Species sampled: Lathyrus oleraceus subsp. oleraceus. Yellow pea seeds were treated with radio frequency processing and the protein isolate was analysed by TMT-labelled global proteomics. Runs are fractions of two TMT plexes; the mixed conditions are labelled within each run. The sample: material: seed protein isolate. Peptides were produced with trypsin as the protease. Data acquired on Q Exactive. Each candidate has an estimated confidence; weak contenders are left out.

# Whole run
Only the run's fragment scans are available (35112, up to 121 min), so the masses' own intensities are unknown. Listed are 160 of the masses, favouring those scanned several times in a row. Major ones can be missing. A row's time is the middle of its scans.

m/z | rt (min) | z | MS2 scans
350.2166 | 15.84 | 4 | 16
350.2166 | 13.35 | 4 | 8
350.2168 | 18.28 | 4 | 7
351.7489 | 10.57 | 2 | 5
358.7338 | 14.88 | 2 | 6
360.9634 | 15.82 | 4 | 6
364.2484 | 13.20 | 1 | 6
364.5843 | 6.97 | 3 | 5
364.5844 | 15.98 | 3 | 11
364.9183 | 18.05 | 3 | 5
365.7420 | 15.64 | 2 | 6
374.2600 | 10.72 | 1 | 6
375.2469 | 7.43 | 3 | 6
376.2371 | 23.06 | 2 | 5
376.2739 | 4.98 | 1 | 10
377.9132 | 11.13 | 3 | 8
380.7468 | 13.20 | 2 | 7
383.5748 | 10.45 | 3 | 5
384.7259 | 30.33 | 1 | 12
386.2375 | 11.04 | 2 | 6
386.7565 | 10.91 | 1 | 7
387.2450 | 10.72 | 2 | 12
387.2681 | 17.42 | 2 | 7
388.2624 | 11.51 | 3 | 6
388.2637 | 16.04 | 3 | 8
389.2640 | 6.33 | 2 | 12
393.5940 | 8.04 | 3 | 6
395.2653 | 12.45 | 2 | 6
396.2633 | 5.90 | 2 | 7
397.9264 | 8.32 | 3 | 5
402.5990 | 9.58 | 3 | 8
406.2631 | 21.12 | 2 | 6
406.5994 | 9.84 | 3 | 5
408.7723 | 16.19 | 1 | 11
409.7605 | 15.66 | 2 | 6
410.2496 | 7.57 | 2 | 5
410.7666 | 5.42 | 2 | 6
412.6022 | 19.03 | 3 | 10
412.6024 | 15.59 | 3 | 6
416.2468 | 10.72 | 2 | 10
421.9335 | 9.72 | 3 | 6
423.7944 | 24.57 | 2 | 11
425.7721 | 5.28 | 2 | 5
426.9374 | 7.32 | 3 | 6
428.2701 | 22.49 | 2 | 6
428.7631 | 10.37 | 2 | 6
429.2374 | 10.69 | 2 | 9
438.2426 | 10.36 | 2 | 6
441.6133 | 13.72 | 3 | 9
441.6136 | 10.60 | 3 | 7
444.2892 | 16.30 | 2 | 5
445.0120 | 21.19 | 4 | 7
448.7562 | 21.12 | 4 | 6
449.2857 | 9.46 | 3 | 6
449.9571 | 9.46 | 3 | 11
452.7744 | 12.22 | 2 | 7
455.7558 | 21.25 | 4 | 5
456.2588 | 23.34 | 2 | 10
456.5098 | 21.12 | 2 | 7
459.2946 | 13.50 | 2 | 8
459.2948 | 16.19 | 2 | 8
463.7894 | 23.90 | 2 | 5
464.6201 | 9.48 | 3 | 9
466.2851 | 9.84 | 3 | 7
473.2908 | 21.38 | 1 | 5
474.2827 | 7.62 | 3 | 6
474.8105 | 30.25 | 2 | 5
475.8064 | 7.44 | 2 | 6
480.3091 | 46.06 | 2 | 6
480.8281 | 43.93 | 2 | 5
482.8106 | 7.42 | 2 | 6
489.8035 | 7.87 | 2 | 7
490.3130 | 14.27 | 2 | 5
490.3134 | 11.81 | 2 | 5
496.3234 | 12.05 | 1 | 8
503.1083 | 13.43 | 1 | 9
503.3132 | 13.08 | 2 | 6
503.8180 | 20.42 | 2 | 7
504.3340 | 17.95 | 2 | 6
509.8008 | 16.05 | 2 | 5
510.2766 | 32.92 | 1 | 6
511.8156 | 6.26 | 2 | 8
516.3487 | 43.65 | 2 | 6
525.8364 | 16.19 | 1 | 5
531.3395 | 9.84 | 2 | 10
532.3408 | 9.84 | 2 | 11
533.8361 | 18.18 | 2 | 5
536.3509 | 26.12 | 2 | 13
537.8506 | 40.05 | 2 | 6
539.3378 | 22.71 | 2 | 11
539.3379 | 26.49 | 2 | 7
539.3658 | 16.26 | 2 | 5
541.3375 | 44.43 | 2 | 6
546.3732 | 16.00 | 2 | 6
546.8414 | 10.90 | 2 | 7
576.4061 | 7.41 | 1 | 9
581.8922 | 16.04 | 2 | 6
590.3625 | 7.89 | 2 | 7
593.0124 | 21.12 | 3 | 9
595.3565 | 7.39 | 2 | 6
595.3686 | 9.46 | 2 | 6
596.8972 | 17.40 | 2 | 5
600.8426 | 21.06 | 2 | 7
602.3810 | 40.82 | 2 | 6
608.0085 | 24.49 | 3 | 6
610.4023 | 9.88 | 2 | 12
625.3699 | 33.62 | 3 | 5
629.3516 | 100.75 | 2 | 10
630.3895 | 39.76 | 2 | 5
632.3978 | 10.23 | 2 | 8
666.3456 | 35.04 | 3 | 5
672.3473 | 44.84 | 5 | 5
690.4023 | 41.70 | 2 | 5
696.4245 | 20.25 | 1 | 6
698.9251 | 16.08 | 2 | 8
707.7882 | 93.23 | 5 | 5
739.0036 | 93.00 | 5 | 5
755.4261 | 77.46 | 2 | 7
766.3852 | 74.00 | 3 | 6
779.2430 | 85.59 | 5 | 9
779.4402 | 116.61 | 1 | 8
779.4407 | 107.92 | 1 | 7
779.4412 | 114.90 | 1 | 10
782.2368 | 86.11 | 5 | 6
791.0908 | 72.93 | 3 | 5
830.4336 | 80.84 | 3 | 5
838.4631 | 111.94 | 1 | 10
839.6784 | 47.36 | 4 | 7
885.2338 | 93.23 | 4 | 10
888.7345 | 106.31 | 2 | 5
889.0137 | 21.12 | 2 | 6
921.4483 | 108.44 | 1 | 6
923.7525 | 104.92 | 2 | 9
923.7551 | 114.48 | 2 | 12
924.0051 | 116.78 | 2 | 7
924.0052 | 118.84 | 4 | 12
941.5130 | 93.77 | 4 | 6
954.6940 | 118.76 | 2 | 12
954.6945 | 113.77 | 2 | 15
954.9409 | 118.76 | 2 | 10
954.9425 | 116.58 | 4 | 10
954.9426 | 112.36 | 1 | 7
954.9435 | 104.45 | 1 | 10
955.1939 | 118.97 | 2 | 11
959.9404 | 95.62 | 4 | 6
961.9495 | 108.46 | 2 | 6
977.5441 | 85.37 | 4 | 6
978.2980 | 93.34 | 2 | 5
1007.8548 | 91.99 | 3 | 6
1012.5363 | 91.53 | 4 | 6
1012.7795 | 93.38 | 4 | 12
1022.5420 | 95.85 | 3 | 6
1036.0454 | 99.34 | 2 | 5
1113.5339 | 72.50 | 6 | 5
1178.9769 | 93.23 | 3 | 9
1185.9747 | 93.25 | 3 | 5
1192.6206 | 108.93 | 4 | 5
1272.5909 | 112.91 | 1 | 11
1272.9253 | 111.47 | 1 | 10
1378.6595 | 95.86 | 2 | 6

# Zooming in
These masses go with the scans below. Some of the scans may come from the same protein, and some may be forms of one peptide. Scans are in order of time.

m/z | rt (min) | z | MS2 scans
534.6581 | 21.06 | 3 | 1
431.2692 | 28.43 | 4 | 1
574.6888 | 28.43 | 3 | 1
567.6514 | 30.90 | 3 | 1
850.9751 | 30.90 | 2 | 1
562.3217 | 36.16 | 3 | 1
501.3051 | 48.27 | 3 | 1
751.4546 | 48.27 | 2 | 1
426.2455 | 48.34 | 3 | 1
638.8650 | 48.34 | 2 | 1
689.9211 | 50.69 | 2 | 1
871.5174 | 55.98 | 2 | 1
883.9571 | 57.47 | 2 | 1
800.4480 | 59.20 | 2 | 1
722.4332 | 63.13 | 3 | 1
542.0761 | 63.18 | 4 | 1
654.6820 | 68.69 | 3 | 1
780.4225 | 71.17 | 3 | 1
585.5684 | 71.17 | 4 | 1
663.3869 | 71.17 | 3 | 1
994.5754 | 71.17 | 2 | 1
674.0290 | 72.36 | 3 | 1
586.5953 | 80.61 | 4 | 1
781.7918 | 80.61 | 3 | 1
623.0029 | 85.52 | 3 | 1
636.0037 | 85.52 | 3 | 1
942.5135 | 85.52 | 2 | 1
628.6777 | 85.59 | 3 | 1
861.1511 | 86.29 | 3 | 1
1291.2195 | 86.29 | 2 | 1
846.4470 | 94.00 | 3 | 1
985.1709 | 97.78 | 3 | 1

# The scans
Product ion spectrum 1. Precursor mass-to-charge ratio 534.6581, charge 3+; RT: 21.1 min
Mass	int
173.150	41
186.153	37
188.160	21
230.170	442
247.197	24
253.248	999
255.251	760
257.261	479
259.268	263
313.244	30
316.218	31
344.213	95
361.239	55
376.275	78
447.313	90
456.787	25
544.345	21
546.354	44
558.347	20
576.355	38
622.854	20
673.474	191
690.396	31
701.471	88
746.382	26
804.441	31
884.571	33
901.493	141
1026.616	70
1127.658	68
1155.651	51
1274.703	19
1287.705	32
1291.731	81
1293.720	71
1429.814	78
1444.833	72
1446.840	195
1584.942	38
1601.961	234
Interpreted peaks: 230.170 cleaved tag | 316.218 a1 | 344.213 b1 | 376.275 y1 | 447.313 y2 | 456.787 b4 2+ | 558.347 y3-H2O | 576.355 y3 | 673.474 a2 | 690.396 y4 | 701.471 b2 | 804.441 y5 | 901.493 y6 | 1026.616 b5 | 1127.658 a6 | 1155.651 b6 | 1601.961 parent
Candidate: (+229.16)-NK(+229.16)PNNEAK(+229.16) (almost certain)
From: serine--tRNA ligase (KIW84_064047, A0A9D5AAJ3)

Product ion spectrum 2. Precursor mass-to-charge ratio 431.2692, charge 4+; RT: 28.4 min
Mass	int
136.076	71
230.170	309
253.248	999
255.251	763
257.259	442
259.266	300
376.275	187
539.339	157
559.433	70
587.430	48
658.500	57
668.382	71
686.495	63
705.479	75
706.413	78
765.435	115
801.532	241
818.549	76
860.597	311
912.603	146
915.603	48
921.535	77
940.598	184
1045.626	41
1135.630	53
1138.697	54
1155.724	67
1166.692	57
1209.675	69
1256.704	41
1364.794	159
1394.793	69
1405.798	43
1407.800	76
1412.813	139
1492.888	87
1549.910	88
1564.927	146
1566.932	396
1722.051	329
Interpreted peaks: 136.076 Imm-Y | 230.170 cleaved tag | 376.275 y1 | 539.339 y2 | 559.433 a1 | 587.430 b1 | 658.500 a2 | 668.382 y3 | 686.495 b2 | 765.435 y4 | 921.535 y5 | 940.598 b4-NH3 | 1135.630 y7 | 1166.692 b6-NH3 | 1722.051 parent
Candidate: (+229.16)-K(+229.16)VDRPEYK(+229.16) (almost certain)
From: Lactoylglutathione lyase (KIW84_014886, A0A9D5BNS8)

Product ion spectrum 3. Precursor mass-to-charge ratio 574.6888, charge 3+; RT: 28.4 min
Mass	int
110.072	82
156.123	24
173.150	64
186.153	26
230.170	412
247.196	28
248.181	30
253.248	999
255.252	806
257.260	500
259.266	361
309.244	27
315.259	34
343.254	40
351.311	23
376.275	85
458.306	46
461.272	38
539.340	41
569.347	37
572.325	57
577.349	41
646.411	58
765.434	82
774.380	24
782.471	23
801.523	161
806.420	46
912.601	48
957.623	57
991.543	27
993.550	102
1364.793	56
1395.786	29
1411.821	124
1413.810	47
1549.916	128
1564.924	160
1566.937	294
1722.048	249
The same neutral mass as scan 2, in a different charge state and at about the same time. The peaks in common include scan 2's y1, y2 and y4.
Interpreted peaks: 230.170 cleaved tag | 376.275 y1 | 461.272 y5 2+ | 539.340 y2 | 765.434 y4 | 801.523 b3 | 957.623 b4 | 1722.048 parent
Candidate: (+229.16)-K(+229.16)VDRPEYK(+229.16) (highly likely)
From: Lactoylglutathione lyase (KIW84_014886, A0A9D5BNS8)

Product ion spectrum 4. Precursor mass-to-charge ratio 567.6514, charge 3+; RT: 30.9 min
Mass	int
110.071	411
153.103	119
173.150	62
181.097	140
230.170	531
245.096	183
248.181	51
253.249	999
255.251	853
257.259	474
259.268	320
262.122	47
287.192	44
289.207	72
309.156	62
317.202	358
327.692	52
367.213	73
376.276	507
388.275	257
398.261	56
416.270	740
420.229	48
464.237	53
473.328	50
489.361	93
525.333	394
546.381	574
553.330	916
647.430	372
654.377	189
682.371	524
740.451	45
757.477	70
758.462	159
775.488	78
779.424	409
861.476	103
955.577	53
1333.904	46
Interpreted peaks: 110.071 Imm-H | 230.170 cleaved tag | 245.096 internal PM(+15.99) | 289.207 a1 | 317.202 b1 | 376.276 y1 | 388.275 a2 | 398.261 b2-H2O | 416.270 b2 | 489.361 y2 | 525.333 a3 | 546.381 y3 | 553.330 b3 | 647.430 y4 | 654.377 a4 | 682.371 b4 | 757.477 y5-H2O | 758.462 y5-NH3 | 775.488 y5 | 779.424 b5 | 955.577 y7-CH4SO
Candidate: (+229.16)-SVHEPM(+15.99)QTGLK(+229.16) (almost certain)
From: ATP synthase subunit alpha, mitochondrial (ATPA, P05493)

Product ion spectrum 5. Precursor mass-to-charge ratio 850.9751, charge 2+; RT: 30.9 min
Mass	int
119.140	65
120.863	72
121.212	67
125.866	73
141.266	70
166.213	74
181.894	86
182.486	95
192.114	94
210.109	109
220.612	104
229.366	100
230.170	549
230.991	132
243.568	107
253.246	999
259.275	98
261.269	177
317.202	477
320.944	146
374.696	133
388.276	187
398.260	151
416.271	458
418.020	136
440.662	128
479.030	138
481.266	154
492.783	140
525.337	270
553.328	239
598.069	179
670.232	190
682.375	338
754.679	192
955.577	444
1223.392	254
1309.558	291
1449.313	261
The same neutral mass as scan 4, at another charge and at about the same time. The peaks in common include scan 4's b1, b2, b3 and b4.
Interpreted peaks: 230.170 cleaved tag | 317.202 b1 | 388.276 a2 | 398.260 b2-H2O | 416.271 b2 | 525.337 a3 | 553.328 b3 | 682.375 b4 | 955.577 y7-CH4SO
Candidate: (+229.16)-SVHEPM(+15.99)QTGLK(+229.16) (highly likely)
From: ATP synthase subunit alpha, mitochondrial (ATPA, P05493)

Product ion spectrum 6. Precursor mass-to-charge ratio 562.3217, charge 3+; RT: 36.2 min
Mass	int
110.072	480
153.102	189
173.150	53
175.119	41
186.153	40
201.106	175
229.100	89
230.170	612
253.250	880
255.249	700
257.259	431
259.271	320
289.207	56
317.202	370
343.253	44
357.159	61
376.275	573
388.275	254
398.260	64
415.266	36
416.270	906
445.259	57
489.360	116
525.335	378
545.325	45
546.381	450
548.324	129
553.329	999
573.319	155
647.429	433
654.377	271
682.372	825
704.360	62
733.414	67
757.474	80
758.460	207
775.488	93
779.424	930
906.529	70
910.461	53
Relative to scan 4, the neutral mass is about 15.99 Da lighter. Shared peaks include scan 4's b3, b4, b5, y1, y2, y3, y4 and y5.
Interpreted peaks: 110.072 Imm-H | 201.106 internal PM-CO | 229.100 internal PM | 230.170 cleaved tag | 289.207 a1 | 317.202 b1 | 357.159 internal PMQ | 376.275 y1 | 388.275 a2 | 398.260 b2-H2O | 416.270 b2 | 445.259 y6-NH3 2+ | 489.360 y2 | 525.335 a3 | 546.381 y3 | 553.329 b3 | 647.429 y4 | 654.377 a4 | 682.372 b4 | 757.474 y5-H2O | 758.460 y5-NH3 | 775.488 y5 | 779.424 b5 | 906.529 y6 | 910.461 b6
Candidate: (+229.16)-SVHEPMQTGLK(+229.16) (almost certain)
From: ATP synthase subunit alpha, mitochondrial (ATPA, P05493)

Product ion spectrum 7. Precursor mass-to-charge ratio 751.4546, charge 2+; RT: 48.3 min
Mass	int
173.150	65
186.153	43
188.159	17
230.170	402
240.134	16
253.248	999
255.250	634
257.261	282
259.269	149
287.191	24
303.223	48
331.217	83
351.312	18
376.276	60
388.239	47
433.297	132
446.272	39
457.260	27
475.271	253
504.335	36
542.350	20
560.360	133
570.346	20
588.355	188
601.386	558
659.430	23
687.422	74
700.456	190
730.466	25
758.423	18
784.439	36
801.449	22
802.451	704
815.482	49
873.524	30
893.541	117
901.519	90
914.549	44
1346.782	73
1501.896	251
Interpreted peaks: 230.170 cleaved tag | 303.223 a1 | 331.217 b1 | 376.276 y1 | 388.239 b2 | 433.297 y2 | 457.260 b3-H2O | 475.271 b3 | 504.335 y3 | 560.360 a4 | 570.346 b4-H2O | 588.355 b4 | 601.386 y4 | 659.430 a5 | 687.422 b5 | 700.456 y5 | 784.439 b6-H2O | 802.451 b6 | 815.482 y6 | 873.524 a7 | 901.519 b7 | 914.549 y7 | 1501.896 parent
Candidate: (+229.16)-TGSIVDVPAGK(+229.16) (almost certain)
From: ATP synthase subunit alpha, mitochondrial (ATPA, P05493)

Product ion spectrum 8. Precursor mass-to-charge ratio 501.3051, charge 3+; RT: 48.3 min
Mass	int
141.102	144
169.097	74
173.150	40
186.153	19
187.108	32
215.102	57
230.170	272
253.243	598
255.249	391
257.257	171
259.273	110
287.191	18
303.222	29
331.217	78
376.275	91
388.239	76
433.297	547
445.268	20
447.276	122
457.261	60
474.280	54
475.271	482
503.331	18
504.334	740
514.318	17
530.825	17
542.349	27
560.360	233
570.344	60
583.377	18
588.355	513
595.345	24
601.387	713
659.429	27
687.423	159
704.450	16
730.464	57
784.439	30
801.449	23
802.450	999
Same neutral mass as scan 7, in a different charge state and at about the same time. Recurring here: that scan's b3, b4, b5, b6, y1, y2, y3 and y4.
Interpreted peaks: 141.102 internal PA-CO | 169.097 internal PA | 187.108 internal VD-CO | 215.102 internal VD | 230.170 cleaved tag | 303.222 a1 | 331.217 b1 | 376.275 y1 | 388.239 b2 | 433.297 y2 | 447.276 a3 | 457.261 b3-H2O | 475.271 b3 | 504.334 y3 | 514.318 y8 2+ | 560.360 a4 | 570.344 b4-H2O | 583.377 y4-H2O | 588.355 b4 | 601.387 y4 | 659.429 a5 | 687.423 b5 | 784.439 b6-H2O | 802.450 b6
Candidate: (+229.16)-TGSIVDVPAGK(+229.16) (almost certain)
From: ATP synthase subunit alpha, mitochondrial (ATPA, P05493)

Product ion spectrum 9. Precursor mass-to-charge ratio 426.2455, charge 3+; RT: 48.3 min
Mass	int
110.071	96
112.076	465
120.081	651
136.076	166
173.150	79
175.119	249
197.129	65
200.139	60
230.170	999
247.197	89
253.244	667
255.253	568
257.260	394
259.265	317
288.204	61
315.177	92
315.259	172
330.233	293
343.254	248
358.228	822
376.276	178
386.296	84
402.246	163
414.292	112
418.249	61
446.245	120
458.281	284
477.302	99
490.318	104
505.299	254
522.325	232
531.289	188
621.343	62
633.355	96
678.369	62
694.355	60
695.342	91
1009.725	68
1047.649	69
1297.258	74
Interpreted peaks: 120.081 Imm-F | 175.119 y1 | 230.170 cleaved tag | 288.204 y2 | 330.233 a1 | 358.228 b1 | 402.246 y3 | 477.302 a2 | 505.299 b2 | 531.289 y4 | 633.355 b3
Candidate: (+229.16)-QFQLENLR (almost certain)
From: serine--tRNA ligase (KIW84_064047, A0A9D5AAJ3)

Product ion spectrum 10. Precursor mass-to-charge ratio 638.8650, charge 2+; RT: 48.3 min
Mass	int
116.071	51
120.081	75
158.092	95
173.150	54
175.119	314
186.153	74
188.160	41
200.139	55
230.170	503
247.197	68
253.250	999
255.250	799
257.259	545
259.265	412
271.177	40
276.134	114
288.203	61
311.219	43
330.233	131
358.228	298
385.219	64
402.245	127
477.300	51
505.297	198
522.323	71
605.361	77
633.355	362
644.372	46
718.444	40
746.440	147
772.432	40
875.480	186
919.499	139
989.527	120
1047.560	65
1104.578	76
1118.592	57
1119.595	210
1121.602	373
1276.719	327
The same neutral mass as scan 9, at another charge and at about the same time. Shared peaks include scan 9's b1, b2, b3, y1, y2 and y3.
Interpreted peaks: 120.081 Imm-F | 158.092 y1-NH3 | 175.119 y1 | 230.170 cleaved tag | 271.177 y2-NH3 | 288.203 y2 | 330.233 a1 | 358.228 b1 | 385.219 y3-NH3 | 402.245 y3 | 477.300 a2 | 505.297 b2 | 605.361 a3 | 633.355 b3 | 644.372 y5 | 718.444 a4 | 746.440 b4 | 772.432 y6 | 875.480 b5 | 919.499 y7 | 989.527 b6 | 1276.719 parent
Candidate: (+229.16)-QFQLENLR (almost certain)
From: serine--tRNA ligase (KIW84_064047, A0A9D5AAJ3)

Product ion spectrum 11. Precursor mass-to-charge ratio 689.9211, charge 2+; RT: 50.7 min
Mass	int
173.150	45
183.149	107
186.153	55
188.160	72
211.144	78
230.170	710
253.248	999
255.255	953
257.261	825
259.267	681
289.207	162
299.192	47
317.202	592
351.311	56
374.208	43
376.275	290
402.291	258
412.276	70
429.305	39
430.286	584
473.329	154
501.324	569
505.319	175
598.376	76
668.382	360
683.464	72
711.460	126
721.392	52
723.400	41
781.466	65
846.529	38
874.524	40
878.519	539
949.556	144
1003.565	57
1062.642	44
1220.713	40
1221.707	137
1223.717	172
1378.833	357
Interpreted peaks: 183.149 internal PI-CO | 211.144 internal PI | 230.170 cleaved tag | 289.207 a1 | 317.202 b1 | 374.208 internal PIY | 376.275 y1 | 402.291 a2 | 412.276 b2-H2O | 430.286 b2 | 473.329 a3 | 501.324 b3 | 505.319 y2 | 598.376 b4 | 668.382 y3 | 683.464 a5 | 711.460 b5 | 781.466 y4 | 846.529 a6 | 874.524 b6 | 878.519 y5 | 949.556 y6 | 1003.565 b7 | 1062.642 y7 | 1378.833 parent
Candidate: (+229.16)-SLAPIYEK(+229.16) (almost certain)
From: protein disulfide-isomerase (KIW84_064444, A0A9D4WBQ9)

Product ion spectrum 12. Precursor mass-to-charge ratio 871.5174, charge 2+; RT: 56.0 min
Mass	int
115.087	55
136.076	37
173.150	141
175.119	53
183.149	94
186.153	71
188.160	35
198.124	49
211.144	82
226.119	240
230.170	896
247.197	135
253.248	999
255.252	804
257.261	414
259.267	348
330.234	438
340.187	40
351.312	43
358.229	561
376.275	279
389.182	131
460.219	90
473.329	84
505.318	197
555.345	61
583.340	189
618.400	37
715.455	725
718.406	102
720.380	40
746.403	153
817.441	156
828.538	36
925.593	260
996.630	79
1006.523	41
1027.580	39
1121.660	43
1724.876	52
Interpreted peaks: 136.076 Imm-Y | 230.170 cleaved tag | 330.234 a1 | 340.187 internal PIE | 358.229 b1 | 376.275 y1 | 389.182 internal PQY | 460.219 internal PQYA | 505.318 y2 | 555.345 a3 | 583.340 b3 | 618.400 y3 | 715.455 y4 | 718.406 a4 | 746.403 b4 | 817.441 b5 | 828.538 y5 | 925.593 y6 | 996.630 y7 | 1027.580 b7
Candidate: (+229.16)-QPQYAPLPIEK(+229.16) (almost certain)
From: ATP synthase subunit alpha, mitochondrial (ATPA, P05493)

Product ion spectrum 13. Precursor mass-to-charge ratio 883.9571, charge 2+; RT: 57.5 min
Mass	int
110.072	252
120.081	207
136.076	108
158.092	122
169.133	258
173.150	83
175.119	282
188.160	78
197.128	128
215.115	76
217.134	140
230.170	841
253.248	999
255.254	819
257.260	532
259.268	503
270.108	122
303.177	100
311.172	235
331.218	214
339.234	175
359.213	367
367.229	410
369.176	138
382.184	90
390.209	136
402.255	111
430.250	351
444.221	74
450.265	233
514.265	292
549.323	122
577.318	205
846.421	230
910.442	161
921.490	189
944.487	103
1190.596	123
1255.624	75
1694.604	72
Interpreted peaks: 110.072 Imm-H | 120.081 Imm-F | 136.076 Imm-Y | 158.092 y1-NH3 | 175.119 y1 | 230.170 cleaved tag | 270.108 internal PGD | 331.218 a1 | 359.213 b1 | 369.176 internal PGDV | 382.184 y3-NH3 | 402.255 a2 | 430.250 b2 | 549.323 a3 | 577.318 b3 | 846.421 b6 | 921.490 y7 | 1190.596 y10 | 1255.624 b9
Candidate: (+229.16)-EAFPGDVFYLHSR (almost certain)
From: ATP synthase subunit alpha, mitochondrial (ATPA, P05493)

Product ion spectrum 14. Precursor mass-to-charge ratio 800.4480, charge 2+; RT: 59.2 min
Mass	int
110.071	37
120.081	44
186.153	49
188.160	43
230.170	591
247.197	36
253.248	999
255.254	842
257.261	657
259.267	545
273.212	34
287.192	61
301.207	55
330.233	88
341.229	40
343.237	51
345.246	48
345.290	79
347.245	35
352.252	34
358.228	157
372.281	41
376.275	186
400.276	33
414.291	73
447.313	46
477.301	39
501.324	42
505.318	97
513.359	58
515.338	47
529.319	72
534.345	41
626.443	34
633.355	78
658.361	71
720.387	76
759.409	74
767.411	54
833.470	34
Interpreted peaks: 120.081 Imm-F | 230.170 cleaved tag | 330.233 a1 | 358.228 b1 | 376.275 y1 | 477.301 a2 | 505.318 y2 | 633.355 b3 | 720.387 b4 | 767.411 y4 | 833.470 b5
Candidate: (+229.16)-QFQSIFDEK(+229.16) (highly likely)
From: Proton pump-interactor 1 (KIW84_056801, A0A9D4WZB2)

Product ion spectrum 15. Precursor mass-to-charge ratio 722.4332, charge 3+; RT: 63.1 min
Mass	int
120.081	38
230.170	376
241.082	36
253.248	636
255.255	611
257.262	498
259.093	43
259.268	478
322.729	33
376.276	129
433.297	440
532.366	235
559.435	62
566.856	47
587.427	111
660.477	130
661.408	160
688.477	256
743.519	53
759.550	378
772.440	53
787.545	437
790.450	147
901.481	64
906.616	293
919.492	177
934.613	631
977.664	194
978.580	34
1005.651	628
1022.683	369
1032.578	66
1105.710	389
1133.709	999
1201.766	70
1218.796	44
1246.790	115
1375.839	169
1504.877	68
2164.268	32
Interpreted peaks: 120.081 Imm-F | 230.170 cleaved tag | 241.082 internal EE-H2O | 259.093 internal EE | 376.276 y1 | 433.297 y2 | 532.366 y3 | 559.435 a1 | 587.427 b1 | 660.477 a2 | 661.408 y4 | 688.477 b2 | 759.550 a3 | 772.440 y5-H2O | 787.545 b3 | 790.450 y5 | 901.481 y6-H2O | 906.616 a4 | 919.492 y6 | 934.613 b4 | 1005.651 b5 | 1032.578 y7 | 1105.710 a6 | 1133.709 b6 | 1218.796 a7 | 1246.790 b7 | 1375.839 b8 | 1504.877 b9
Candidate: (+229.16)-K(+229.16)TVFAQIEEEVGK(+229.16) (almost certain)
From: protein disulfide-isomerase (KIW84_064444, A0A9D4WBQ9)

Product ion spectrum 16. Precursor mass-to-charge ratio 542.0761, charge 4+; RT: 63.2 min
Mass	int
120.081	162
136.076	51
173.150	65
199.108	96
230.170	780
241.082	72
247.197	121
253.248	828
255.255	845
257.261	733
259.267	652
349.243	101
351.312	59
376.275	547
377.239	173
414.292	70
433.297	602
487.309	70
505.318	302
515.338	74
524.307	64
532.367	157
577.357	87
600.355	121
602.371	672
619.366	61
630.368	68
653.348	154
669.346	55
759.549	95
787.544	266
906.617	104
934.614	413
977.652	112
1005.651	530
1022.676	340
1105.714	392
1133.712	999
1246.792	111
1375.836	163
Same neutral mass as scan 15, in a different charge state and at about the same time. Recurring here: that scan's b4, b5, b6, b7, b8, y1, y2 and y3.
Interpreted peaks: 120.081 Imm-F | 230.170 cleaved tag | 376.275 y1 | 433.297 y2 | 515.338 y3-NH3 | 532.367 y3 | 759.549 a3 | 787.544 b3 | 906.617 a4 | 934.614 b4 | 977.652 a5 | 1005.651 b5 | 1105.714 a6 | 1133.712 b6 | 1246.792 b7 | 1375.836 b8
Candidate: (+229.16)-K(+229.16)TVFAQIEEEVGK(+229.16) (almost certain)
From: protein disulfide-isomerase (KIW84_064444, A0A9D4WBQ9)

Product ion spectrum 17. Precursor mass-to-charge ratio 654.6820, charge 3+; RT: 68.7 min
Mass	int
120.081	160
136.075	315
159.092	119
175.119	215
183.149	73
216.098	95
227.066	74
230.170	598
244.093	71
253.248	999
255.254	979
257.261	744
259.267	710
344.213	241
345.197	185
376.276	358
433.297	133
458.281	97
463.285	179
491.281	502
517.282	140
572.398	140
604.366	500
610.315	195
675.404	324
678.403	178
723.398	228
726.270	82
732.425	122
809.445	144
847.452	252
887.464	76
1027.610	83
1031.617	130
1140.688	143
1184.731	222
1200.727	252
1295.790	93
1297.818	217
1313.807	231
Interpreted peaks: 136.075 Imm-Y | 230.170 cleaved tag | 376.276 y1 | 678.403 b4 | 809.445 b5
Candidate: (+229.16)-YTLAMLGYAEEDK(+229.16) (about even)
From: Lactoylglutathione lyase (KIW84_014886, A0A9D5BNS8), if the peptide is right

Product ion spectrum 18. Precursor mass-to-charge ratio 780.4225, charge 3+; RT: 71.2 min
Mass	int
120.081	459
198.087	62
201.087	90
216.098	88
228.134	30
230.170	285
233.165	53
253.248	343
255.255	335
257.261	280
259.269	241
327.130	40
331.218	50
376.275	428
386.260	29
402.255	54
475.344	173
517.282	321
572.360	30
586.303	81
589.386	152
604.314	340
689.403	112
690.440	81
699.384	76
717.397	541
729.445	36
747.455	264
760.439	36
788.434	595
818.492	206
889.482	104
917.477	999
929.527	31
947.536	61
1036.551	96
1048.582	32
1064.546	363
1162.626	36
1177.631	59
Interpreted peaks: 120.081 Imm-F | 198.087 internal NT-H2O | 201.087 internal AE | 216.098 internal NT | 228.134 internal IN | 230.170 cleaved tag | 331.218 b1 | 376.275 y1 | 402.255 b2 | 475.344 y2 | 517.282 b3 | 572.360 y3-NH3 | 586.303 b4-H2O | 589.386 y3 | 604.314 b4 | 689.403 a5 | 690.440 y4 | 699.384 b5-H2O | 717.397 b5 | 729.445 y5-H2O | 747.455 y5 | 760.439 a6 | 788.434 b6 | 818.492 y6 | 889.482 a7 | 917.477 b7 | 929.527 y7-H2O | 947.536 y7 | 1036.551 a8 | 1048.582 y8 | 1064.546 b8 | 1162.626 y9 | 1177.631 b9
Candidate: (+229.16)-TADSLAEFINTEAGTNVK(+229.16) (almost certain)
From: protein disulfide-isomerase (KIW84_064444, A0A9D4WBQ9)

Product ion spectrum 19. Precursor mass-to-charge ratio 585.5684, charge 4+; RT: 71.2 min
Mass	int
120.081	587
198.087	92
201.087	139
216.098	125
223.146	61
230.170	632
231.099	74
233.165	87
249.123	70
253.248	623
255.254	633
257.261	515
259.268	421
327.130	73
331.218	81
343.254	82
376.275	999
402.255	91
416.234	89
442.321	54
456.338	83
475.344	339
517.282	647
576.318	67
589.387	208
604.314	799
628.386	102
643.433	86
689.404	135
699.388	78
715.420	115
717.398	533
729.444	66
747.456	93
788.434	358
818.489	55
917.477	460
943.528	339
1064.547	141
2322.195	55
The same neutral mass as scan 18, at another charge and at about the same time. Shared peaks include that scan's b6, b7, b8, y1, y2, y3, y5 and y6.
Interpreted peaks: 120.081 Imm-F | 198.087 internal NT-H2O | 201.087 internal AE | 216.098 internal NT | 230.170 cleaved tag | 231.099 internal TE | 331.218 b1 | 376.275 y1 | 402.255 b2 | 475.344 y2 | 517.282 b3 | 576.318 a4 | 589.387 y3 | 604.314 b4 | 689.404 a5 | 699.388 b5-H2O | 717.398 b5 | 729.444 y5-H2O | 747.456 y5 | 788.434 b6 | 818.489 y6 | 917.477 b7 | 1064.547 b8
Candidate: (+229.16)-TADSLAEFINTEAGTNVK(+229.16) (almost certain)
From: protein disulfide-isomerase (KIW84_064444, A0A9D4WBQ9)

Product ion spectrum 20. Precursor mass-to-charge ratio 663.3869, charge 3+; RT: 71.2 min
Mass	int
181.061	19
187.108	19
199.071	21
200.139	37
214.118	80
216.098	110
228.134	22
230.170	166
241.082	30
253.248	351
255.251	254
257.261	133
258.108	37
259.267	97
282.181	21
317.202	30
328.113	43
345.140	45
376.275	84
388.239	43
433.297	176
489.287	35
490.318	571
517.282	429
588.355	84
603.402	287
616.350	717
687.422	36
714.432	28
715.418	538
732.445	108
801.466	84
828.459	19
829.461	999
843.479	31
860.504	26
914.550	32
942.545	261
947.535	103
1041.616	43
Interpreted peaks: 187.108 internal VS | 200.139 internal NI-CO | 214.118 internal VN | 216.098 internal SQ | 228.134 internal NI | 230.170 cleaved tag | 258.108 internal QE | 317.202 b1 | 345.140 internal SQE | 376.275 y1 | 388.239 b2 | 433.297 y2 | 489.287 a3 | 490.318 y3 | 517.282 b3 | 588.355 a4 | 603.402 y4 | 616.350 b4 | 687.422 a5 | 714.432 y5-H2O | 715.418 b5 | 732.445 y5 | 801.466 a6 | 829.461 b6 | 843.479 y6-NH3 | 860.504 y6 | 914.550 a7 | 942.545 b7 | 947.535 y7 | 1041.616 b8
Candidate: (+229.16)-SAEVVNIVSQELGGK(+229.16) (almost certain)
From: Lactoylglutathione lyase (KIW84_014886, A0A9D5BNS8)

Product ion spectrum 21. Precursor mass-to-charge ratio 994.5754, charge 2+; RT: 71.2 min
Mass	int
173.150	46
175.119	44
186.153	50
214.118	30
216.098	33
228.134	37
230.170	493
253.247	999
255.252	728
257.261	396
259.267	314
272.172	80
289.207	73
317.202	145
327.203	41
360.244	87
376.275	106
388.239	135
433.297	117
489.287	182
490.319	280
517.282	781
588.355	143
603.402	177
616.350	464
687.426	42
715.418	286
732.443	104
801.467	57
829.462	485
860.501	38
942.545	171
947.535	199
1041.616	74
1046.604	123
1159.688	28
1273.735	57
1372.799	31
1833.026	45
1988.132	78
Same neutral mass as scan 20, at another charge and at about the same time. Recurring here: scan 20's b8, y1, y2, y3, y4, y5, y6 and y7.
Interpreted peaks: 214.118 internal VN | 216.098 internal SQ | 228.134 internal NI | 230.170 cleaved tag | 289.207 a1 | 317.202 b1 | 327.203 internal VNI | 360.244 a2 | 376.275 y1 | 388.239 b2 | 433.297 y2 | 489.287 a3 | 490.319 y3 | 517.282 b3 | 588.355 a4 | 603.402 y4 | 616.350 b4 | 687.426 a5 | 715.418 b5 | 732.443 y5 | 801.467 a6 | 829.462 b6 | 860.501 y6 | 942.545 b7 | 947.535 y7 | 1041.616 b8 | 1046.604 y8 | 1159.688 y9 | 1273.735 y10 | 1372.799 y11 | 1988.132 parent
Candidate: (+229.16)-SAEVVNIVSQELGGK(+229.16) (almost certain)
From: Lactoylglutathione lyase (KIW84_014886, A0A9D5BNS8)

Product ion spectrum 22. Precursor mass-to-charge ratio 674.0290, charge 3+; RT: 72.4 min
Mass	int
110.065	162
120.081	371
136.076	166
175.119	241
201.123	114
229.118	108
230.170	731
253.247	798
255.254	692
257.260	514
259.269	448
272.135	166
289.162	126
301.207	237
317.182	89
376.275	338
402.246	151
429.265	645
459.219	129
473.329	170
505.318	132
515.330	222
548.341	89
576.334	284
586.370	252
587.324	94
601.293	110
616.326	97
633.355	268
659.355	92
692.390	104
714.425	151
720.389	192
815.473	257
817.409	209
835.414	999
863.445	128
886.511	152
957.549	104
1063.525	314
Interpreted peaks: 120.081 Imm-F | 175.119 y1 | 201.123 internal DL-CO | 229.118 internal DL | 230.170 cleaved tag | 272.135 y2-NH3 | 289.162 y2 | 301.207 b1 | 402.246 y3 | 429.265 b2 | 515.330 y4 | 548.341 a3 | 576.334 b3 | 586.370 y5 | 616.326 b4-NH3 | 633.355 b4 | 692.390 a5 | 714.425 y6 | 720.389 b5 | 815.473 y7 | 817.409 b6-H2O | 835.414 b6 | 886.511 y8 | 957.549 y9 | 1063.525 b8
Candidate: (+229.16)-AQFGSDLDAATQALLNR (almost certain)
From: ATP synthase subunit alpha, mitochondrial (ATPA, P05493)

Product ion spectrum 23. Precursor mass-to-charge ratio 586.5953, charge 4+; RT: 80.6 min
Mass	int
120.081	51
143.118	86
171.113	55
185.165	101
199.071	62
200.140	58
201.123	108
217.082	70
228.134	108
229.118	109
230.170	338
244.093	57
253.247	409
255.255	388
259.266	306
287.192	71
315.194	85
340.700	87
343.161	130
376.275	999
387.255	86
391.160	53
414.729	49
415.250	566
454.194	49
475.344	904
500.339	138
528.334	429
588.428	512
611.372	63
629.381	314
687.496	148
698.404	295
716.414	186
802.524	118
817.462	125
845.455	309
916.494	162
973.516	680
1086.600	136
Interpreted peaks: 143.118 internal GI-CO | 171.113 internal GI | 199.071 internal SE-H2O | 200.140 internal NL-CO | 201.123 internal VE-CO | 217.082 internal SE | 228.134 internal NL | 229.118 internal VE | 230.170 cleaved tag | 244.093 internal EN | 287.192 b1 | 343.161 internal VEN | 376.275 y1 | 387.255 a2 | 415.250 b2 | 475.344 y2 | 500.339 a3 | 528.334 b3 | 588.428 y3 | 611.372 b4-H2O | 629.381 b4 | 687.496 y4 | 698.404 b5-H2O | 716.414 b5 | 802.524 y5 | 817.462 a6 | 845.455 b6 | 916.494 b7 | 973.516 b8 | 1086.600 b9
Candidate: (+229.16)-GQLTSEAGIVENLDVLVK(+229.16) (almost certain)
From: protein disulfide-isomerase (KIW84_064444, A0A9D4WBQ9)

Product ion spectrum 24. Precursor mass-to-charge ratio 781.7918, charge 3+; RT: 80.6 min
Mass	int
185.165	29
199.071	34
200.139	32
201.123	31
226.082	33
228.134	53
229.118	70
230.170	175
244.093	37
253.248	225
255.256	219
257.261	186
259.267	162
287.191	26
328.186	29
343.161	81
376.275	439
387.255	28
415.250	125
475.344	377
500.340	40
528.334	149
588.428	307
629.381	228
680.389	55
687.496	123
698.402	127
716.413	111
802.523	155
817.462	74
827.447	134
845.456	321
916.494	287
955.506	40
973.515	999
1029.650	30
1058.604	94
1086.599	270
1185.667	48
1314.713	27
The same neutral mass as scan 23, in a different charge state and at about the same time. Shared peaks include that scan's b7, b8, b9, y1, y2, y3, y4 and y5.
Interpreted peaks: 200.139 internal NL-CO | 201.123 internal VE-CO | 226.082 internal EN-H2O | 228.134 internal NL | 229.118 internal VE | 230.170 cleaved tag | 244.093 internal EN | 287.191 b1 | 328.186 internal LDV | 343.161 internal VEN | 376.275 y1 | 387.255 a2 | 415.250 b2 | 475.344 y2 | 500.340 a3 | 528.334 b3 | 588.428 y3 | 629.381 b4 | 687.496 y4 | 698.402 b5-H2O | 716.413 b5 | 802.523 y5 | 817.462 a6 | 827.447 b6-H2O | 845.456 b6 | 916.494 b7 | 955.506 b8-H2O | 973.515 b8 | 1029.650 y7 | 1058.604 a9 | 1086.599 b9 | 1185.667 b10 | 1314.713 b11
Candidate: (+229.16)-GQLTSEAGIVENLDVLVK(+229.16) (almost certain)
From: protein disulfide-isomerase (KIW84_064444, A0A9D4WBQ9)

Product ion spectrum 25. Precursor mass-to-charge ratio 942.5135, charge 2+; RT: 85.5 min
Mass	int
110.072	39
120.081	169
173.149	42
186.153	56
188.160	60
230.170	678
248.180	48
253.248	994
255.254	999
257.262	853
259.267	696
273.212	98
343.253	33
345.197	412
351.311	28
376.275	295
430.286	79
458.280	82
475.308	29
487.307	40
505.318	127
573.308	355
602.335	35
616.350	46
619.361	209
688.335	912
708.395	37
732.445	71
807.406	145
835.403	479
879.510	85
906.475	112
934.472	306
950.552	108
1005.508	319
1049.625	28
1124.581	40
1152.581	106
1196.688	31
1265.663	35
Interpreted peaks: 120.081 Imm-F | 230.170 cleaved tag | 345.197 b1 | 376.275 y1 | 430.286 a2 | 458.280 b2 | 487.307 y2-H2O | 505.318 y2 | 573.308 b3 | 602.335 y3-NH3 | 619.361 y3 | 688.335 b4 | 732.445 y4 | 807.406 a5 | 835.403 b5 | 879.510 y5 | 906.475 a6 | 934.472 b6 | 950.552 y6 | 1005.508 b7 | 1049.625 y7 | 1124.581 a8 | 1152.581 b8 | 1196.688 y8 | 1265.663 b9
Candidate: (+229.16)-DLDDFVAFINEK(+229.16) (almost certain)
From: protein disulfide-isomerase (KIW84_064444, A0A9D4WBQ9)

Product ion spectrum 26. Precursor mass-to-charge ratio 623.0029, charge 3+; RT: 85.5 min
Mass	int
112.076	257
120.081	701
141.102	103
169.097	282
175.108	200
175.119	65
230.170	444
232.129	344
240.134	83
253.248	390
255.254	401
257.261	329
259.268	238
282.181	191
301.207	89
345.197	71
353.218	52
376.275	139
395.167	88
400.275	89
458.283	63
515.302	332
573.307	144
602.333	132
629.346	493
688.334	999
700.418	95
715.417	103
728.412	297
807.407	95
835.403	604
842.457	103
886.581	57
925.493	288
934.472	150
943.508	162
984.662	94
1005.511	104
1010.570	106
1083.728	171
Relative to scan 25, this peptide measures about 17.03 Da lighter. Shared peaks include that scan's b1, b2, b3, b4, b5, b6, b7 and y1. Moved by the same mass: that scan's y3 to 602.333, y4 to 715.417.
Interpreted peaks: 120.081 Imm-F | 230.170 cleaved tag | 345.197 b1 | 376.275 y1 | 458.283 b2 | 573.307 b3 | 602.333 y3 | 688.334 b4 | 715.417 y4 | 807.407 a5 | 835.403 b5 | 934.472 b6 | 1005.511 b7
Candidate: (+229.16)-DLDDFVAFIN(-17.03)EK(+229.16) (more likely than not)
From: protein disulfide-isomerase (KIW84_064444, A0A9D4WBQ9), if the peptide is right

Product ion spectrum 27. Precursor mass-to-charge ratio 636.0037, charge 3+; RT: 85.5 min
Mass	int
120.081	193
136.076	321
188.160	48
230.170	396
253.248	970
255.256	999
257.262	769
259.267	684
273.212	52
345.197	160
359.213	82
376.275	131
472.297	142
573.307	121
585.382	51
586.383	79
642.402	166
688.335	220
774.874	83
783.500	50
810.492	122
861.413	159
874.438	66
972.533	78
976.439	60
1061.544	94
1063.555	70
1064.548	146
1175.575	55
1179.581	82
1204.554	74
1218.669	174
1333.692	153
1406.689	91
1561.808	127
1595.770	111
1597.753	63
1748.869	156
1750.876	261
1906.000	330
Interpreted peaks: 120.081 Imm-F | 230.170 cleaved tag | 345.197 b1 | 376.275 y1 | 573.307 b3 | 688.335 b4 | 972.533 y6 | 1218.669 y8 | 1333.692 y9 | 1561.808 y11 | 1906.000 parent
Candidate: (+229.16)-DLDDFVAFINEK(+229.16) and a sodium ion in place of a proton (+21.982 Da), position not fixed by the fragments (about even)
From: protein disulfide-isomerase (KIW84_064444, A0A9D4WBQ9), if the peptide is right

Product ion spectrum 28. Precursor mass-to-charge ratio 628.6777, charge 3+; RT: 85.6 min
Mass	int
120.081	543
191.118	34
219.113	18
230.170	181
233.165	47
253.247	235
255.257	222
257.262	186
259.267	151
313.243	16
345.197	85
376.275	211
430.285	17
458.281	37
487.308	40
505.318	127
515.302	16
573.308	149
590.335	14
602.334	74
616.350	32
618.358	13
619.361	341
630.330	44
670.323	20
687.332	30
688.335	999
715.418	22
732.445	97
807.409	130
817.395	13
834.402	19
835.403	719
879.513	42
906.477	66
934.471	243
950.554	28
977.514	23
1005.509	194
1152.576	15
Same neutral mass as scan 25, in a different charge state and at about the same time. Recurring here: that scan's b7, b8, y1, y2, y3, y4, y5 and y6.
Interpreted peaks: 120.081 Imm-F | 191.118 internal AF-CO | 219.113 internal AF | 230.170 cleaved tag | 345.197 b1 | 376.275 y1 | 430.285 a2 | 458.281 b2 | 487.308 y2-H2O | 505.318 y2 | 573.308 b3 | 590.335 y8-NH3 2+ | 602.334 y3-NH3 | 619.361 y3 | 670.323 b4-H2O | 688.335 b4 | 715.418 y4-NH3 | 732.445 y4 | 807.409 a5 | 817.395 b5-H2O | 835.403 b5 | 879.513 y5 | 906.477 a6 | 934.471 b6 | 950.554 y6 | 977.514 a7 | 1005.509 b7 | 1152.576 b8
Candidate: (+229.16)-DLDDFVAFINEK(+229.16) (almost certain)
From: protein disulfide-isomerase (KIW84_064444, A0A9D4WBQ9)

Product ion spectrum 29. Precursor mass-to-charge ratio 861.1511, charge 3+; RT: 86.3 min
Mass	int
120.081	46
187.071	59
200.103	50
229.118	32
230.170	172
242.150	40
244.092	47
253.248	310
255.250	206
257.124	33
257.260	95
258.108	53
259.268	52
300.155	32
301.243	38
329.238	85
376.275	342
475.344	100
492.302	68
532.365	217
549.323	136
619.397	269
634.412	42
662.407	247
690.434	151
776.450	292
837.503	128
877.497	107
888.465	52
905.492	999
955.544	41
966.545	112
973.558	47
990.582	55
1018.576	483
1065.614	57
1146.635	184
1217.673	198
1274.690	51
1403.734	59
Interpreted peaks: 120.081 Imm-F | 187.071 internal GE | 200.103 internal QA | 229.118 internal VE | 230.170 cleaved tag | 242.150 internal IQ | 244.092 internal NE | 257.124 internal QAG | 258.108 internal AGE | 300.155 internal GEL | 301.243 a1 | 329.238 b1 | 376.275 y1 | 475.344 y2 | 492.302 b2 | 532.365 y3 | 549.323 b3 | 619.397 y4 | 634.412 a4 | 662.407 b4 | 690.434 y5 | 776.450 b5 | 837.503 y6 | 877.497 a6 | 888.465 b6-NH3 | 905.492 b6 | 966.545 y7 | 990.582 a7 | 1018.576 b7 | 1065.614 y8 | 1146.635 b8 | 1217.673 b9 | 1274.690 b10 | 1403.734 b11
Candidate: (+229.16)-VYGLNEIQAGELVEFASGVK(+229.16) (almost certain)
From: ATP synthase subunit alpha, mitochondrial (ATPA, P05493)

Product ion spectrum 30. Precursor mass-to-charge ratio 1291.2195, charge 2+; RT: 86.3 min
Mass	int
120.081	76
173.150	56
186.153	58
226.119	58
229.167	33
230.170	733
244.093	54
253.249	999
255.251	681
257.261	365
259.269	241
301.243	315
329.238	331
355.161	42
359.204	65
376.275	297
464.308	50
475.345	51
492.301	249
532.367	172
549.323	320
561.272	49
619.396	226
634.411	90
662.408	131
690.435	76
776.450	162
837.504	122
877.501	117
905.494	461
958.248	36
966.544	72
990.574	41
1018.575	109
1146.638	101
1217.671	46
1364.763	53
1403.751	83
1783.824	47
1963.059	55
The same neutral mass as scan 29, in a different charge state and at about the same time. The peaks in common include scan 29's b11, y1, y2, y3, y4, y5, y6 and y7.
Interpreted peaks: 120.081 Imm-F | 230.170 cleaved tag | 244.093 internal NE | 301.243 a1 | 329.238 b1 | 376.275 y1 | 464.308 a2 | 475.345 y2 | 492.301 b2 | 532.367 y3 | 549.323 b3 | 619.396 y4 | 634.411 a4 | 662.408 b4 | 690.435 y5 | 776.450 b5 | 837.504 y6 | 877.501 a6 | 905.494 b6 | 966.544 y7 | 1018.575 b7 | 1146.638 b8 | 1217.671 b9 | 1364.763 y11 | 1403.751 b11
Candidate: (+229.16)-VYGLNEIQAGELVEFASGVK(+229.16) (almost certain)
From: ATP synthase subunit alpha, mitochondrial (ATPA, P05493)

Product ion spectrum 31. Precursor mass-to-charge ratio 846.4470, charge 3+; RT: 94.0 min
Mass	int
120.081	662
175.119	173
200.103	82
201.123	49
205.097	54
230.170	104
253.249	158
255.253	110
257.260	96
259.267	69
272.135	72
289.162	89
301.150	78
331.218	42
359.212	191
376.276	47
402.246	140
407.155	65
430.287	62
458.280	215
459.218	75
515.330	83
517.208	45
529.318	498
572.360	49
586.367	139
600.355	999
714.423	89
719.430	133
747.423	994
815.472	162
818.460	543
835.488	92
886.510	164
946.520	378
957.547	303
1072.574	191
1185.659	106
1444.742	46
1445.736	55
Relative to scan 22, the neutral mass is about 517.25 Da heavier. Recurring here: that scan's y2, y3, y4, y5, y6, y7, y8 and y9. Shifted by that mass: that scan's b1 to 818.460 (b6 here), b2 to 946.520 (b7 here).
Interpreted peaks: 120.081 Imm-F | 175.119 y1 | 200.103 internal AQ | 205.097 internal FG | 230.170 cleaved tag | 272.135 y2-NH3 | 289.162 y2 | 301.150 internal ATQ | 331.218 a1 | 359.212 b1 | 402.246 y3 | 407.155 internal FGSD | 430.287 a2 | 458.280 b2 | 515.330 y4 | 529.318 b3 | 572.360 a4 | 586.367 y5 | 600.355 b4 | 714.423 y6 | 719.430 a5 | 747.423 b5 | 815.472 y7 | 818.460 b6 | 886.510 y8 | 946.520 b7 | 957.547 y9 | 1072.574 y10 | 1185.659 y11 | 1444.742 y14 | 1445.736 y14 iso1
Candidate: (+229.16)-EVAAFAQFGSDLDAATQALLNR (almost certain)
From: ATP synthase subunit alpha, mitochondrial (ATPA, P05493)

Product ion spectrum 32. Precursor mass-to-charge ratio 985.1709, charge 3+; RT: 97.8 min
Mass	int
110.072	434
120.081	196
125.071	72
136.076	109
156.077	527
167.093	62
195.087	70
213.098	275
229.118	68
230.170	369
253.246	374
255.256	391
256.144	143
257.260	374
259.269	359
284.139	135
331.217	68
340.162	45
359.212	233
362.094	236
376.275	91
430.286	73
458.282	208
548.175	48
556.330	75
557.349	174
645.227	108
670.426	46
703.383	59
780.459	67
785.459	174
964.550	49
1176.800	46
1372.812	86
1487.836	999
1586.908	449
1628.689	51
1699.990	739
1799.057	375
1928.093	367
Interpreted peaks: 110.072 Imm-H | 120.081 Imm-F | 136.076 Imm-Y | 156.077 y1 | 195.087 y2-H2O | 213.098 y2 | 229.118 internal LD | 230.170 cleaved tag | 256.144 internal PW-CO | 284.139 internal PW | 331.217 a1 | 359.212 b1 | 362.094 y3 | 430.286 a2 | 458.282 b2 | 548.175 y4 | 557.349 b3 | 645.227 y5 | 670.426 b4 | 703.383 internal DETK[+229.1629] | 785.459 b5 | 964.550 b13 2+ | 1372.812 b8 | 1487.836 b9 | 1586.908 b10 | 1699.990 b11 | 1799.057 b12 | 1928.093 b13
Candidate: [+229.1629]-EVVLDETK[+229.1629]DVLVEFYAPWC[+45.9877]GH (highly likely)
From: protein disulfide-isomerase (KIW84_064444, A0A9D4WBQ9)

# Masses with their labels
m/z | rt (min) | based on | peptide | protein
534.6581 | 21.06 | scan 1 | (+229.16)-NK(+229.16)PNNEAK(+229.16) | serine--tRNA ligase (A0A9D5AAJ3)
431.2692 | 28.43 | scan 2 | (+229.16)-K(+229.16)VDRPEYK(+229.16) | Lactoylglutathione lyase (A0A9D5BNS8)
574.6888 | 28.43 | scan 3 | (+229.16)-K(+229.16)VDRPEYK(+229.16) | Lactoylglutathione lyase (A0A9D5BNS8)
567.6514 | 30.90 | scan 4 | (+229.16)-SVHEPM(+15.99)QTGLK(+229.16) | ATPA
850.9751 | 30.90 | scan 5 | (+229.16)-SVHEPM(+15.99)QTGLK(+229.16) | ATPA
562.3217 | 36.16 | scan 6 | (+229.16)-SVHEPMQTGLK(+229.16) | ATPA
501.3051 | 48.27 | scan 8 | (+229.16)-TGSIVDVPAGK(+229.16) | ATPA
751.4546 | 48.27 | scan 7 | (+229.16)-TGSIVDVPAGK(+229.16) | ATPA
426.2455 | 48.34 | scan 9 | (+229.16)-QFQLENLR | serine--tRNA ligase (A0A9D5AAJ3)
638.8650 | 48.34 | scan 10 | (+229.16)-QFQLENLR | serine--tRNA ligase (A0A9D5AAJ3)
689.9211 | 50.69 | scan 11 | (+229.16)-SLAPIYEK(+229.16) | protein disulfide-isomerase (A0A9D4WBQ9)
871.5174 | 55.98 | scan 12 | (+229.16)-QPQYAPLPIEK(+229.16) | ATPA
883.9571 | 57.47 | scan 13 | (+229.16)-EAFPGDVFYLHSR | ATPA
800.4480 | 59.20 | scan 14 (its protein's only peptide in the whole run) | (+229.16)-QFQSIFDEK(+229.16) | Proton pump-interactor 1 (A0A9D4WZB2) (rests on one peptide)
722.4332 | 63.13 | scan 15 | (+229.16)-K(+229.16)TVFAQIEEEVGK(+229.16) | protein disulfide-isomerase (A0A9D4WBQ9)
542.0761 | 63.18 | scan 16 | (+229.16)-K(+229.16)TVFAQIEEEVGK(+229.16) | protein disulfide-isomerase (A0A9D4WBQ9)
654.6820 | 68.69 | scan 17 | (+229.16)-YTLAMLGYAEEDK(+229.16) (uncertain) | Lactoylglutathione lyase (A0A9D5BNS8), if the peptide is right
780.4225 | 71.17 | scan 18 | (+229.16)-TADSLAEFINTEAGTNVK(+229.16) | protein disulfide-isomerase (A0A9D4WBQ9)
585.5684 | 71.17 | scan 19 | (+229.16)-TADSLAEFINTEAGTNVK(+229.16) | protein disulfide-isomerase (A0A9D4WBQ9)
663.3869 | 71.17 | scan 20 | (+229.16)-SAEVVNIVSQELGGK(+229.16) | Lactoylglutathione lyase (A0A9D5BNS8)
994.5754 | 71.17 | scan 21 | (+229.16)-SAEVVNIVSQELGGK(+229.16) | Lactoylglutathione lyase (A0A9D5BNS8)
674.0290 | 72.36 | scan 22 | (+229.16)-AQFGSDLDAATQALLNR | ATPA
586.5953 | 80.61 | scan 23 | (+229.16)-GQLTSEAGIVENLDVLVK(+229.16) | protein disulfide-isomerase (A0A9D4WBQ9)
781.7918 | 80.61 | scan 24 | (+229.16)-GQLTSEAGIVENLDVLVK(+229.16) | protein disulfide-isomerase (A0A9D4WBQ9)
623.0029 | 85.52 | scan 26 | (+229.16)-DLDDFVAFIN(-17.03)EK(+229.16) (uncertain) | protein disulfide-isomerase (A0A9D4WBQ9), if the peptide is right
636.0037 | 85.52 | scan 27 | (+229.16)-DLDDFVAFINEK(+229.16) plus a sodium ion in place of a proton (+21.982 Da), site not determined (only a guess) | protein disulfide-isomerase (A0A9D4WBQ9), if the peptide is right
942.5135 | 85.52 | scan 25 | (+229.16)-DLDDFVAFINEK(+229.16) | protein disulfide-isomerase (A0A9D4WBQ9)
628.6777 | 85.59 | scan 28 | (+229.16)-DLDDFVAFINEK(+229.16) | protein disulfide-isomerase (A0A9D4WBQ9)
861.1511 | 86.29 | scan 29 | (+229.16)-VYGLNEIQAGELVEFASGVK(+229.16) | ATPA
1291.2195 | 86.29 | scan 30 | (+229.16)-VYGLNEIQAGELVEFASGVK(+229.16) | ATPA
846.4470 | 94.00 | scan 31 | (+229.16)-EVAAFAQFGSDLDAATQALLNR | ATPA
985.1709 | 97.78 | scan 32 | [+229.1629]-EVVLDETK[+229.1629]DVLVEFYAPWC[+45.9877]GH | protein disulfide-isomerase (A0A9D4WBQ9)

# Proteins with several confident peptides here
- Scans 1, 9 and 10: 2 peptides of serine--tRNA ligase (KIW84_064047, A0A9D5AAJ3). These scans cover residues 46-53 and 433-440 of its 446 residues.
- Scans 2, 3, 20 and 21: 2 peptides of Lactoylglutathione lyase (KIW84_014886, A0A9D5BNS8). These scans cover residues 180-187 and 234-248 of its 287 residues. Scan 17 may belong here too.
- Scans 4, 5, 6, 7, 8, 12, 13, 22, 29, 30 and 31: 7 peptides of ATP synthase subunit alpha, mitochondrial (ATPA, P05493). These scans cover residues 43-62, 93-103, 143-153, 295-307, 402-423 and 433-443 of its 507 residues.
- Scans 11, 15, 16, 18, 19, 23, 24, 25, 28 and 32: 6 peptides of protein disulfide-isomerase (KIW84_064444, A0A9D4WBQ9). These scans cover residues 122-139, 157-177, 180-187, 241-252, 261-278 and 289-301 of its 362 residues. Scans 26 and 27 may belong here too.